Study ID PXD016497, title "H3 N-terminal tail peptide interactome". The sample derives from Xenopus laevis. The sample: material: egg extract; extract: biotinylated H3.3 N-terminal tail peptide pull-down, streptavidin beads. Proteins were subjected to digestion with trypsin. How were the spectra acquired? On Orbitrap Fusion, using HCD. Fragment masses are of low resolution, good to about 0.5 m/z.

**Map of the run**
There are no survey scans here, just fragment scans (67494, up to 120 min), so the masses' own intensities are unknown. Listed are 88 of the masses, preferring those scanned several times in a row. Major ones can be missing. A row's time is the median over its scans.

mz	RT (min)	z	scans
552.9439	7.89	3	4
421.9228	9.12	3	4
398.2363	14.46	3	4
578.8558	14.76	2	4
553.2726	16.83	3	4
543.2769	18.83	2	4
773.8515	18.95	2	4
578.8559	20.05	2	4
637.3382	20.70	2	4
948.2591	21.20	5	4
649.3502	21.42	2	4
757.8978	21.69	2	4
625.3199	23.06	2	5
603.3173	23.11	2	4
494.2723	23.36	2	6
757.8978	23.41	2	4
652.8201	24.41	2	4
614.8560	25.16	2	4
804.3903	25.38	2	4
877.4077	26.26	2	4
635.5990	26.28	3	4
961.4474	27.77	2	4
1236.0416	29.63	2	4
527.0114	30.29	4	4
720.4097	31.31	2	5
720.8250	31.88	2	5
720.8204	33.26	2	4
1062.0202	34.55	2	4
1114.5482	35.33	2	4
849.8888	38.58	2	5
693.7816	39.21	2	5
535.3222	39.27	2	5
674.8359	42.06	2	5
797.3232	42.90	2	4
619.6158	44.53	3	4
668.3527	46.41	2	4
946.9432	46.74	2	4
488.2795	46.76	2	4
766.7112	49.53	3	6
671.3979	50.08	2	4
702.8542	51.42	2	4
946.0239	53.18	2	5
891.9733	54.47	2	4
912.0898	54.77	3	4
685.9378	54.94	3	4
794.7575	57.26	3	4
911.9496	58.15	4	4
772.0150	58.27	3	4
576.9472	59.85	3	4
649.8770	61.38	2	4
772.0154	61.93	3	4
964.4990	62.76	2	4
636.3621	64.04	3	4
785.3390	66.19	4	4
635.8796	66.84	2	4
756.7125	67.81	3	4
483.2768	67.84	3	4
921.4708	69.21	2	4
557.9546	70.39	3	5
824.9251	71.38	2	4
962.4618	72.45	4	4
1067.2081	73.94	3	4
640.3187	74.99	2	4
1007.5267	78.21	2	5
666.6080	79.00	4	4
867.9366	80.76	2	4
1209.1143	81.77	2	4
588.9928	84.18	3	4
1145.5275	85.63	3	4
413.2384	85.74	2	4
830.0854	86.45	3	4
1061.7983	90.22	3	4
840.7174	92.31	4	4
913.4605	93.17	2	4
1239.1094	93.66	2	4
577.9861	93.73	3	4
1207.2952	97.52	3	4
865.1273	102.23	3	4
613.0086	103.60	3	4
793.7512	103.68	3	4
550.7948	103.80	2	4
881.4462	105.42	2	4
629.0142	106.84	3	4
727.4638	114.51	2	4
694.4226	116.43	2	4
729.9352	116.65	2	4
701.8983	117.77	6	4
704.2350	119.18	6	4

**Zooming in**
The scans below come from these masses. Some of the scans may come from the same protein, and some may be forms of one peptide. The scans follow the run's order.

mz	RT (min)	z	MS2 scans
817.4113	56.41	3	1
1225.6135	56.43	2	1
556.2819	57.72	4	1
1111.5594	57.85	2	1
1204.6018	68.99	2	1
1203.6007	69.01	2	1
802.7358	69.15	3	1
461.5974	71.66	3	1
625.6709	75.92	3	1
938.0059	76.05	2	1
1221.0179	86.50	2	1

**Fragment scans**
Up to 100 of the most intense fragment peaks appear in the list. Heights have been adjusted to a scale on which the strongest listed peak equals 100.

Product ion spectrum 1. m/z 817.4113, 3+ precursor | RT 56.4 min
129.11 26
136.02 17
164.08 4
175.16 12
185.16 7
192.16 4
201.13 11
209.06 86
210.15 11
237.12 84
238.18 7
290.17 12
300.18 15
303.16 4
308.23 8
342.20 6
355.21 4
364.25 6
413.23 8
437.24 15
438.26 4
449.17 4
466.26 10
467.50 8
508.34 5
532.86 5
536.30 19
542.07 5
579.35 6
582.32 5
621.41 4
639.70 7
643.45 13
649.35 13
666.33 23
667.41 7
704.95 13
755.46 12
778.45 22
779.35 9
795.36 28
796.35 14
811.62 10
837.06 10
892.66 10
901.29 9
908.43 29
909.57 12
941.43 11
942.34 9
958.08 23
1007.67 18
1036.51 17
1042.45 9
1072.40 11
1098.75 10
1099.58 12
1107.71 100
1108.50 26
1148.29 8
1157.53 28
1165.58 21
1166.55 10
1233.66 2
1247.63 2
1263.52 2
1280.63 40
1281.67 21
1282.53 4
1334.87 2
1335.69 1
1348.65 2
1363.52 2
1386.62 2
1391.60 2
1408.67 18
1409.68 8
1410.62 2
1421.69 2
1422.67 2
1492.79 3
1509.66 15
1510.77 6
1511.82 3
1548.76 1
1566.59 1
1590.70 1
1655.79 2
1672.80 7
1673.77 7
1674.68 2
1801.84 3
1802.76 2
Fragment annotation: 175.16 = y1 +R; 303.16 = y2 +Q; 466.26 = y3 +Y; 579.35 = y4 +L; 666.33 = y5 +S; 795.36 = y6 +E; 908.43 = y7 +L; 1036.51 = y8 +Q; 1165.58 = y9 +E; 1280.63 = y10 +D; 1408.67 = y11 +K; 704.95 = y11(2+); 1509.66 = y12 +T; 755.46 = y12(2+); 1672.80 = y13 +Y; 837.06 = y13(2+); 1801.84 = y14 +E; 901.29 = y14(2+); 958.08 = y15(2+) +L; 1007.67 = y16(2+) +V; 1072.40 = y17(2+) +E; 1107.71 = y18(2+) +A; 1157.53 = y19(2+) +V; 237.12 = b2 +HV; 308.23 = b3 +A; 437.24 = b4 +E; 536.30 = b5 +V; 649.35 = b6 +L; 778.45 = b7 +E; 941.43 = b8 +Y; 1042.45 = b9 +T; 643.45 = b11(2+) +KD; 1655.79 = b14 +EQL; 449.17 = y3-NH3; 1492.79 = y12-NH3; 1098.75 = y18-H2O(2+); 1148.29 = y19-H2O(2+); 209.06 = a2; 508.34 = a5; 621.41 = a6; 290.17 = b3-H2O or y4(2+); 892.66 = y14-H2O(2+) or b15(2+); 811.62 = parent-H2O(3+); 136.02 = imm(Y); 438.26 = b4 isotope; 667.41 = y5 isotope; 779.35 = b7 isotope; 796.35 = y6 isotope; 909.57 = y7 isotope; 1166.55 = y9 isotope; 1281.67 = y10 isotope; 1409.68 = y11 isotope; 1510.77 = y12 isotope; 1673.77 = y13 isotope; 1802.76 = y14 isotope
Top candidate: HVAEVLEYTKDEQLESLYQR
Match confidence: secure, 99%
Runners-up: none

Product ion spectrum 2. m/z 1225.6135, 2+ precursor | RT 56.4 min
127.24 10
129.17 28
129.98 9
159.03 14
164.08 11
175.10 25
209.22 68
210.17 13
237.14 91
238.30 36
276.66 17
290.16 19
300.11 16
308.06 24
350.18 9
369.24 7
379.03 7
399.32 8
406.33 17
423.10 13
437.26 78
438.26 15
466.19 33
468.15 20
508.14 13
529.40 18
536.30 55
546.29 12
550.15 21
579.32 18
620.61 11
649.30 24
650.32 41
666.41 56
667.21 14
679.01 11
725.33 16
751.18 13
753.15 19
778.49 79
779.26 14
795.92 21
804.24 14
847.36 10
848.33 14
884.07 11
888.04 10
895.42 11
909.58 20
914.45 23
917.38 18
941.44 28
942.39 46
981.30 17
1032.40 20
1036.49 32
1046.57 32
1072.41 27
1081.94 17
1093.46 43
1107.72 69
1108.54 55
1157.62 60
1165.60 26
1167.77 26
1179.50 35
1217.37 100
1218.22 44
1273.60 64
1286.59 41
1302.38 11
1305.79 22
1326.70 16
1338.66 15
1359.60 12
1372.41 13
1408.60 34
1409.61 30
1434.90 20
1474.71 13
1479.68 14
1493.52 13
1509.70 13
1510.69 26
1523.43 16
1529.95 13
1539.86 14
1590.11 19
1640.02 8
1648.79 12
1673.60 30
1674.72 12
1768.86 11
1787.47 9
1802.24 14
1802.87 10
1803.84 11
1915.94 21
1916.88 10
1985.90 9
The same neutral mass as scan 1, at another charge and at about the same time. The peaks in common include that scan's y3, y4, y5, y8, y9, y11, y12 and y18(2+).
Fragment annotation: 175.10 = y1 +R; 466.19 = y3 +YQ; 579.32 = y4 +L; 666.41 = y5 +S; 1036.49 = y8 +QLE; 1165.60 = y9 +E; 1408.60 = y11 +KD; 1509.70 = y12 +T; 1107.72 = y18(2+); 237.14 = b2 +HV; 308.06 = b3 +A; 437.26 = b4 +E; 536.30 = b5 +V; 649.30 = b6 +L; 778.49 = b7 +E; 941.44 = b8 +Y; 290.16 = b3-H2O; 209.22 = a2; 438.26 = b4 isotope; 1409.61 = y11 isotope
Top candidate: HVAEVLEYTKDEQLESLYQR
Match confidence: secure, 99%
Runners-up: none

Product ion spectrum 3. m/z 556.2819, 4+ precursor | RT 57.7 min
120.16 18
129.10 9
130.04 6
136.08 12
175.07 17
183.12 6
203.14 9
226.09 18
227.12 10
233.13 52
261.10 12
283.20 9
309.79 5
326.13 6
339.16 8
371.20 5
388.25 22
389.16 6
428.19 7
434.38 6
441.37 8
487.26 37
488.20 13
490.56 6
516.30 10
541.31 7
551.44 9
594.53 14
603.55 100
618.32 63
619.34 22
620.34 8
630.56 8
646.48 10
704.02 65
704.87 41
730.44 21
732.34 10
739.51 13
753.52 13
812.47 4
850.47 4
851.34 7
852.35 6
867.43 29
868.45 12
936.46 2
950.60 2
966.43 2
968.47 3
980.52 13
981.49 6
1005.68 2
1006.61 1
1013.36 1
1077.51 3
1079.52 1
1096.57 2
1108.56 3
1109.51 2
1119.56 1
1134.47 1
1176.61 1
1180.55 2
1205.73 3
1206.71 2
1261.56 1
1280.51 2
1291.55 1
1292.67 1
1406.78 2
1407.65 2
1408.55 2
Fragment annotation: 175.07 = y1 +R; 388.25 = y3 +NV; 487.26 = y4 +V; 618.32 = y5 +M; 309.79 = y5(2+); 851.34 = b6; 1077.51 = b8 +PE; 1176.61 = b9 +V; 1291.55 = b10 +D; 646.48 = b10(2+); 704.02 = b11(2+) +D; 753.52 = b12(2+) +V; 371.20 = y3-NH3; 283.20 = a2; 136.08 = imm(Y); 389.16 = y3 isotope; 488.20 = y4 isotope; 619.34 = y5 isotope; 1292.67 = b10 isotope
Top candidate: FYQHKFPEVDDVVMVNVR
Match confidence: secure, 99%
Runners-up: none

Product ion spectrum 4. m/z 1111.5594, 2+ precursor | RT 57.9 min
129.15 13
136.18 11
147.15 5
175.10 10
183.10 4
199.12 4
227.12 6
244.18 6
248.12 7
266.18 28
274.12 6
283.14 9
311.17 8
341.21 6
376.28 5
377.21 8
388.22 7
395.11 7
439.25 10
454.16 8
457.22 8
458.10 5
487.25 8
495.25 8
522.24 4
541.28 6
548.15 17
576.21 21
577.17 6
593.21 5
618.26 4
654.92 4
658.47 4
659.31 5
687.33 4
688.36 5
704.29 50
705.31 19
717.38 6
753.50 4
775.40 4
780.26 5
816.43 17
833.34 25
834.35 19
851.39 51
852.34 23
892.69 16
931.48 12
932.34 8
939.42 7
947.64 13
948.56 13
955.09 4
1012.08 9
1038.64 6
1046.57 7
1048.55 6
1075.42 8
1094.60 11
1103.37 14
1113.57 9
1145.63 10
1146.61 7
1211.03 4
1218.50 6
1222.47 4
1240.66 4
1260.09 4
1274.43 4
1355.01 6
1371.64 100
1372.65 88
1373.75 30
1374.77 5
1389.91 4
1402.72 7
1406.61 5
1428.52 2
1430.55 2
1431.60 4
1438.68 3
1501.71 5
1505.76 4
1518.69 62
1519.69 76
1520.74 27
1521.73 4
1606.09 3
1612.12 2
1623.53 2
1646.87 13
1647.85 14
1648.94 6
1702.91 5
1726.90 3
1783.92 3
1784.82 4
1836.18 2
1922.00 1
The same neutral mass as scan 3, at another charge and at about the same time. The peaks in common include scan 3's b6, y1, y3, y4 and y5.
Fragment annotation: 175.10 = y1 +R; 274.12 = y2 +V; 388.22 = y3 +N; 487.25 = y4 +V; 618.26 = y5 +M; 717.38 = y6 +V; 816.43 = y7 +V; 931.48 = y8 +D; 1046.57 = y9 +D; 1145.63 = y10 +V; 1371.64 = y12 +PE; 1518.69 = y13 +F; 1646.87 = y14 +K; 1783.92 = y15 +H; 892.69 = y15(2+); 311.17 = b2 +FY; 439.25 = b3 +Q; 576.21 = b4 +H; 704.29 = b5 +K; 851.39 = b6 +F; 948.56 = b7 +P; 1406.61 = b11; 1505.76 = b12 +V; 1501.71 = y13-NH3; 947.64 = y16-H2O(2+); 687.33 = b5-NH3; 833.34 = b6-H2O; 283.14 = a2; 548.15 = a4; 136.18 = imm(Y); 577.17 = b4 isotope; 705.31 = b5 isotope; 852.34 = b6 isotope; 932.34 = y8 isotope; 1146.61 = y10 isotope; 1372.65 = y12 isotope; 1647.85 = y14 isotope; 1784.82 = y15 isotope
Top candidate: FYQHKFPEVDDVVMVNVR
Match confidence: secure, 99%
Runners-up: none

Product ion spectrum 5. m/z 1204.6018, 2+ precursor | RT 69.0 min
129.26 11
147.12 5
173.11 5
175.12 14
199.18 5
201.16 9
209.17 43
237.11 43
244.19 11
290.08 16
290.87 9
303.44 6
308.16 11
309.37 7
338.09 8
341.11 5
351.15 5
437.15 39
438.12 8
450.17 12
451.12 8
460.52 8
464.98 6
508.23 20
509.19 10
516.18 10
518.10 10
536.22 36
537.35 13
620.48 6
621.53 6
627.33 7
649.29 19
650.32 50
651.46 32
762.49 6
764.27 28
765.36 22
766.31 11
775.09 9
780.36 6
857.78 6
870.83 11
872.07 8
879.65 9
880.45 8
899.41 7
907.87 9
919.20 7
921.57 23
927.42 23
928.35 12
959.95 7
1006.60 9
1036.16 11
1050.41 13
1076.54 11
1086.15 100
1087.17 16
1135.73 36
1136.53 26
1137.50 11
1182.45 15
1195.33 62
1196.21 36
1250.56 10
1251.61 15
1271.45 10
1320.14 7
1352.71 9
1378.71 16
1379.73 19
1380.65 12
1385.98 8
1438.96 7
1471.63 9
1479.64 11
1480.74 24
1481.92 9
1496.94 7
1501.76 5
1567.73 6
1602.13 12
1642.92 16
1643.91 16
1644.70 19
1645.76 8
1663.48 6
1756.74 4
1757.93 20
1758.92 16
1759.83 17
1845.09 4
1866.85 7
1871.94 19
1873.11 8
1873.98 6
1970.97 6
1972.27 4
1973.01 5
Fragment annotation: 175.12 = y1 +R; 450.17 = y3 +FQ; 650.32 = y5 +SL; 765.36 = y6 +D; 1136.53 = y9 +EQ[Deamidated]L; 1251.61 = y10 +D; 1379.73 = y11 +K; 1480.74 = y12 +T; 1871.94 = y15 +LDY; 1970.97 = y16 +V; 1050.41 = y17(2+) +E; 1086.15 = y18(2+) +A; 1135.73 = y19(2+) +V; 237.11 = b2 +HV; 308.16 = b3 +A; 437.15 = b4 +E; 536.22 = b5 +V; 649.29 = b6 +L; 764.27 = b7 +D; 927.42 = b8 +Y; 1271.45 = b11 +TKD; 1642.92 = b14 +EQ[Deamidated]L; 1757.93 = b15 +D; 290.08 = b3-H2O; 209.17 = a2; 508.23 = a5; 899.41 = a8; 1501.76 = a13; 1195.33 = parent-H2O(2+); 438.12 = b4 isotope; 537.35 = b5 isotope; 766.31 = y6 isotope; 928.35 = b8 isotope; 1137.50 = y9 isotope; 1380.65 = y11 isotope; 1481.92 = y12 isotope; 1873.11 = y15 isotope
Top candidate: HVAEVLDYTKDEQ[Deamidated]LDSLFQR as its M+1 isotope
Match confidence: uncertain, 50%
Runners-up: HVAEVLDYTKDEQLDSLFQR as its M+2 isotope, outside chance, 30%; HVAEVLDYTKDEQLDSLFQ[Deamidated]R as its M+1 isotope, outside chance, 5%
The extra dalton could be deamidation or an isotope peak.

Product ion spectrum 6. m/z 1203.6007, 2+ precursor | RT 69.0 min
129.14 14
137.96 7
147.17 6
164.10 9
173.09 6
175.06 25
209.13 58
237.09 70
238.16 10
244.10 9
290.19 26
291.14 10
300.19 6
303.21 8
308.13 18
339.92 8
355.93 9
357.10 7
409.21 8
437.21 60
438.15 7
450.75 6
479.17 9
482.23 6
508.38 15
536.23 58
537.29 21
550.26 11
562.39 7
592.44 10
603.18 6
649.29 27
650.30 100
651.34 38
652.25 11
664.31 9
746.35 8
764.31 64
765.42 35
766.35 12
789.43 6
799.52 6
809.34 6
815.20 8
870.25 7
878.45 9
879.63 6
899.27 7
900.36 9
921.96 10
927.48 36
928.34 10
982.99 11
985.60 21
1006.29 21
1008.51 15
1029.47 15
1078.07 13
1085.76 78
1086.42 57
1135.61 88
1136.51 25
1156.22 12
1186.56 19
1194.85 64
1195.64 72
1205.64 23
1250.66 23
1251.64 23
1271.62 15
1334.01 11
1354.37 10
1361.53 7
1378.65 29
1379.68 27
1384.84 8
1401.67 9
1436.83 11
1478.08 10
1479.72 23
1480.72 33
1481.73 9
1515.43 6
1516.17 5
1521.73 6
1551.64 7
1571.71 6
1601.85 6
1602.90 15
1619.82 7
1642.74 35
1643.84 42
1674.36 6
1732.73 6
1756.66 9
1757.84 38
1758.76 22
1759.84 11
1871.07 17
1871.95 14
Fragment annotation: 175.06 = y1 +R; 303.21 = y2 +Q; 650.30 = y5 +SLF; 878.45 = y7 +LD; 1135.61 = y9 +EQ; 1250.66 = y10 +D; 1378.65 = y11 +K; 1479.72 = y12 +T; 1642.74 = y13 +Y; 1757.84 = y14 +D; 985.60 = y16(2+) +VL; 1085.76 = y18(2+) +AE; 237.09 = b2 +HV; 308.13 = b3 +A; 437.21 = b4 +E; 536.23 = b5 +V; 649.29 = b6 +L; 764.31 = b7 +D; 927.48 = b8 +Y; 1271.62 = b11 +TKD; 1756.66 = b15; 1361.53 = y11-NH3; 290.19 = b3-H2O; 746.35 = b7-H2O; 209.13 = a2; 409.21 = a4; 899.27 = a8; 1194.85 = parent-H2O(2+); 438.15 = b4 isotope; 537.29 = b5 isotope; 651.34 = y5 isotope; 928.34 = b8 isotope; 1136.51 = y9 isotope; 1379.68 = y11 isotope; 1643.84 = y13 isotope; 1758.76 = y14 isotope
Top candidate: HVAEVLDYTKDEQLDSLFQR
Match confidence: secure, 99%
Runners-up: none

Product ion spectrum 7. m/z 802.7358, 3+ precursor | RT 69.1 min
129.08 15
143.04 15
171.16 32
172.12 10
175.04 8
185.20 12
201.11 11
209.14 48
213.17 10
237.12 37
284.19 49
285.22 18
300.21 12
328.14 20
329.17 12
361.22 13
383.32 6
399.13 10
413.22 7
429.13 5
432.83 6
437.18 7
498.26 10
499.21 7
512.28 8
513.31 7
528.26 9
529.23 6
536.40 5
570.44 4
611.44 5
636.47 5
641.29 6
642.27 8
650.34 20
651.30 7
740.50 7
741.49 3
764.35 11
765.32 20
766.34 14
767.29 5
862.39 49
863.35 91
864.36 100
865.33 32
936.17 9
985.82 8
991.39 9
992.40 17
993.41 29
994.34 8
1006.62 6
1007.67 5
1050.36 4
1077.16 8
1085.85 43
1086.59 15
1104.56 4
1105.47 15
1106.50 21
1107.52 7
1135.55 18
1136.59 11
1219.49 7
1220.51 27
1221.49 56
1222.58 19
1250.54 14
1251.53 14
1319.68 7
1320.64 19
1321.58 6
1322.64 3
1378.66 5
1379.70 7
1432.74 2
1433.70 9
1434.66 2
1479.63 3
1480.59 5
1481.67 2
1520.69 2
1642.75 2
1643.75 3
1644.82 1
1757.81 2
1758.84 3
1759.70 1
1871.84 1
The same neutral mass as scan 6, at another charge and at about the same time. Shared peaks include that scan's y9, y10, y11, y12, y13, y14, y16(2+) and y18(2+).
Fragment annotation: 175.04 = y1 +R; 650.34 = y5; 765.32 = y6 +D; 1006.62 = y8 +QL; 1135.55 = y9 +E; 1250.54 = y10 +D; 1378.66 = y11 +K; 1479.63 = y12 +T; 740.50 = y12(2+); 1642.75 = y13 +Y; 1757.81 = y14 +D; 936.17 = y15(2+) +L; 985.82 = y16(2+) +V; 1050.36 = y17(2+) +E; 1085.85 = y18(2+) +A; 237.12 = b2 +HV; 437.18 = b4 +AE; 536.40 = b5 +V; 764.35 = b7 +LD; 636.47 = b11(2+); 209.14 = a2; 651.30 = y5 isotope; 1136.59 = y9 isotope; 1251.53 = y10 isotope
Top candidate: HVAEVLDYTKDEQLDSLFQR
Match confidence: secure, 98%
Runners-up: none

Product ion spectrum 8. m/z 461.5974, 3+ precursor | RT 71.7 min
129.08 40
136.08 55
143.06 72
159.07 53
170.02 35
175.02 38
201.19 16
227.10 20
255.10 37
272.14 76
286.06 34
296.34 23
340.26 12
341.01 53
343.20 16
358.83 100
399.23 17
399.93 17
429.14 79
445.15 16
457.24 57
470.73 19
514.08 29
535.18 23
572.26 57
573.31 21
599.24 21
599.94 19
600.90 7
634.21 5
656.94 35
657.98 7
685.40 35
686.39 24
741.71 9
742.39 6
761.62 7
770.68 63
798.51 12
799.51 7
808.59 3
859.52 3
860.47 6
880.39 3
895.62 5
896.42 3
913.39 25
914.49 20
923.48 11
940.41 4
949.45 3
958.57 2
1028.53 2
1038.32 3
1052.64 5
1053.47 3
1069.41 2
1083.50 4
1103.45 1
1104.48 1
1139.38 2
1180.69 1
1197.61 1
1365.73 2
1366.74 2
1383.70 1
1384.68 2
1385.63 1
Fragment annotation: 175.02 = y1 +R; 470.73 = y8(2+); 685.40 = b6; 399.93 = b7(2+) +N; 457.24 = b8(2+) +L; 227.10 = b2-NH3; 895.62 = b8-NH3; 343.20 = y3 or b3
Top candidate: KDVTIQNLQPAR
Match confidence: outside chance, 30%
Runners-up: KSEPQKLTAPQR, outside chance, 10%
Another sequence also explains some of the peaks.

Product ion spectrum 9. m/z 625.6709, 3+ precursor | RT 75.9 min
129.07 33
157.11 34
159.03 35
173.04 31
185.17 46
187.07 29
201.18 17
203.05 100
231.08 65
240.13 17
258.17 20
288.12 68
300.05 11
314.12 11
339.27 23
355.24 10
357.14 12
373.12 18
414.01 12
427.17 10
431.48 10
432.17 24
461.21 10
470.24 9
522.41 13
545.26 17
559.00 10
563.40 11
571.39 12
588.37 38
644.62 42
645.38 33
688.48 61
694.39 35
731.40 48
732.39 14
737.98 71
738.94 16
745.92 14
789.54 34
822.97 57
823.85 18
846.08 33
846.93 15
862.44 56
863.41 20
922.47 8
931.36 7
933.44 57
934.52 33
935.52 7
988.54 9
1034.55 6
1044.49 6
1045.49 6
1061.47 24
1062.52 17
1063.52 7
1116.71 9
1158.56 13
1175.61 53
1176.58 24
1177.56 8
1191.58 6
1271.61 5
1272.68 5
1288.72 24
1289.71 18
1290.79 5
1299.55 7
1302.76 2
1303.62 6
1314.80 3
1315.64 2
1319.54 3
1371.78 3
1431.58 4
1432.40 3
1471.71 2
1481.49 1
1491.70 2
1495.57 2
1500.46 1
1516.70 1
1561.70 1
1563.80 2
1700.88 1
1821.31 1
Fragment annotation: 432.17 = y3 +KER; 545.26 = y4 +I; 731.40 = y6 +SV; 862.44 = y7 +M; 933.44 = y8 +A; 1061.47 = y9 +Q; 1175.61 = y10 +N; 588.37 = y10(2+); 1288.72 = y11 +L; 694.39 = y12(2+) +V; 737.98 = y13(2+) +S; 822.97 = y15(2+) +GL; 231.08 = b2 +TE; 288.12 = b3 +G; 201.18 = b4(2+) +L; 1700.88 = b16; 157.11 = y1-H2O; 1044.49 = y9-NH3; 522.41 = y9-H2O(2+); 1158.56 = y10-NH3; 1271.61 = y11-NH3; 470.24 = b5-H2O; 203.05 = a2; 373.12 = a4; 644.62 = y11(2+) or y5; 732.39 = y6 isotope; 863.41 = y7 isotope; 934.52 = y8 isotope; 1062.52 = y9 isotope; 1176.58 = y10 isotope; 1289.71 = y11 isotope
Top candidate: TEGLSVLNQAMSVIKER
Match confidence: secure, 99%
Runners-up: none

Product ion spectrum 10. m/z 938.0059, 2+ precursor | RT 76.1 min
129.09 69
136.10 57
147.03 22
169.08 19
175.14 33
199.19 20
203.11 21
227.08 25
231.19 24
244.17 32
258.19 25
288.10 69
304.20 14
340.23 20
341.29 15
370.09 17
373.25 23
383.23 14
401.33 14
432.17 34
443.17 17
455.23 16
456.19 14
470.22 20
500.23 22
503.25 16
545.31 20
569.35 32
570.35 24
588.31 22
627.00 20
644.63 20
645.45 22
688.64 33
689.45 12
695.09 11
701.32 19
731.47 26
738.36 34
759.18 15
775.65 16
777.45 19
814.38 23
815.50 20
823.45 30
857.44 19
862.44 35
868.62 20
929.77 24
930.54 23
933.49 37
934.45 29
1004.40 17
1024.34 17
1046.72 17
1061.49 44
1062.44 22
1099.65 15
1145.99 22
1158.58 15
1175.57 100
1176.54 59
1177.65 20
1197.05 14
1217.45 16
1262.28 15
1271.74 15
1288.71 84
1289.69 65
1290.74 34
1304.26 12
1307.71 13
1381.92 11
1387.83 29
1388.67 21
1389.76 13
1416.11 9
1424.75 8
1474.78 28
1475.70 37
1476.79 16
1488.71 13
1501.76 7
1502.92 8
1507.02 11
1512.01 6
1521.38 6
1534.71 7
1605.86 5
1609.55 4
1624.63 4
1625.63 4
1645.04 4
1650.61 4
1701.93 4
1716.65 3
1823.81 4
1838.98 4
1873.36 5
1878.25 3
The same neutral mass as scan 9, in a different charge state and at about the same time. Shared peaks include scan 9's y6, y7, y8, y9, y10, y10(2+), y11 and y13(2+).
Fragment annotation: 175.14 = y1 +R; 304.20 = y2 +E; 432.17 = y3 +K; 545.31 = y4 +I; 731.47 = y6 +SV; 862.44 = y7 +M; 933.49 = y8 +A; 1061.49 = y9 +Q; 1175.57 = y10 +N; 588.31 = y10(2+); 1288.71 = y11 +L; 1387.83 = y12 +V; 1474.78 = y13 +S; 738.36 = y13(2+); 1645.04 = y15 +GL; 231.19 = b2 +TE; 288.10 = b3 +G; 814.38 = b8; 1158.58 = y10-NH3; 383.23 = b4-H2O; 470.22 = b5-H2O; 569.35 = b6-H2O; 203.11 = a2; 373.25 = a4; 1062.44 = y9 isotope; 1176.54 = y10 isotope; 1289.69 = y11 isotope; 1388.67 = y12 isotope
Top candidate: TEGLSVLNQAMSVIKER
Match confidence: secure, 99%
Runners-up: none

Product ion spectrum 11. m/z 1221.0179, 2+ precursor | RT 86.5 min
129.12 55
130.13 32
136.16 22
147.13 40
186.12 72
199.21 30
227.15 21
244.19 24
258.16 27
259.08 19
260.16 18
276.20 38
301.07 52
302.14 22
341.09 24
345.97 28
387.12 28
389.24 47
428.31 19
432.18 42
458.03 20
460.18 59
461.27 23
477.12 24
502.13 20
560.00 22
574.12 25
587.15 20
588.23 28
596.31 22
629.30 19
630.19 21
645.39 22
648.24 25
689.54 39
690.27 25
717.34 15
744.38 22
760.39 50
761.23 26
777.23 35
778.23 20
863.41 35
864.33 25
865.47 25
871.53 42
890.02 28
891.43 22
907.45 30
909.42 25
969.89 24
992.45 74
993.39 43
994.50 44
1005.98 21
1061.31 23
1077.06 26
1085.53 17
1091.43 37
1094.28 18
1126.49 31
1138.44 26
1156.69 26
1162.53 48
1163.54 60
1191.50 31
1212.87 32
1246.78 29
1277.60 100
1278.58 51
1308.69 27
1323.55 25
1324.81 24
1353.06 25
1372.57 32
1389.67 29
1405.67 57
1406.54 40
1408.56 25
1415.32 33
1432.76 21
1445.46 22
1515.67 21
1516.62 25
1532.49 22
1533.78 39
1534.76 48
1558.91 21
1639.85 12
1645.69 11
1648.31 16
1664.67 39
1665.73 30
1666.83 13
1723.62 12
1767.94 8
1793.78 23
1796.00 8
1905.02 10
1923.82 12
Fragment annotation: 147.13 = y1 +K; 276.20 = y2 +E; 389.24 = y3 +L; 460.18 = y4 +A; 588.23 = y5 +Q; 689.54 = y6 +T; 760.39 = y7 +A; 863.41 = y8 +C; 992.45 = y9 +E; 1091.43 = y10 +V; 1162.53 = y11 +A; 1277.60 = y12 +D; 1405.67 = y13 +Q; 1533.78 = y14 +Q; 1664.67 = y15 +M; 1793.78 = y16 +E; 186.12 = b2 +NA; 301.07 = b3 +D; 432.18 = b4 +M; 648.24 = b6 +SE; 777.23 = b7 +E; 129.12 = y1-H2O; 258.16 = y2-H2O; 1515.67 = y14-H2O; 502.13 = b5-NH3; 630.19 = b6-H2O; 891.43 = b8-NH3; 461.27 = y4 isotope; 761.23 = y7 isotope; 778.23 = b7 isotope; 864.33 = y8 isotope; 993.39 = y9 isotope; 1278.58 = y12 isotope; 1406.54 = y13 isotope; 1665.73 = y15 isotope
Top candidate: NADMSEEMQQDAVECATQALEK
Match confidence: secure, 99%
Runners-up: none

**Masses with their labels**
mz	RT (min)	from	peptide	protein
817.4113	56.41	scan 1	HVAEVLEYTKDEQLESLYQR	a variant or close relative of eif2s1
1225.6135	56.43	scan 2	HVAEVLEYTKDEQLESLYQR	a variant or close relative of eif2s1
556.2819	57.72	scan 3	FYQHKFPEVDDVVMVNVR	eif2s1
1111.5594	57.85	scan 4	FYQHKFPEVDDVVMVNVR	eif2s1
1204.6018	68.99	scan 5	HVAEVLDYTKDEQ[Deamidated]LDSLFQR as its M+1 isotope (uncertain)	eif2s1
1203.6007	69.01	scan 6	HVAEVLDYTKDEQLDSLFQR	eif2s1
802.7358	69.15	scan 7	HVAEVLDYTKDEQLDSLFQR	eif2s1
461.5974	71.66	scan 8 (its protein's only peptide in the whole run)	KDVTIQNLQPAR (only a guess)	protein-tyrosine-phosphatase (A0A974CD10), if the peptide is right (rests on one peptide)
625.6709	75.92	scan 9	TEGLSVLNQAMSVIKER	eif2s1
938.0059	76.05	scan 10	TEGLSVLNQAMSVIKER	eif2s1
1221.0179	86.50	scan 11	NADMSEEMQQDAVECATQALEK	dynll1.S

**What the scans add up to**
- Scans 1, 2, 3, 4, 5, 6, 7, 9 and 10: 4 peptides of Eukaryotic translation initiation factor 2 subunit 1 (eif2s1, Q7ZTK4) or of its close relatives.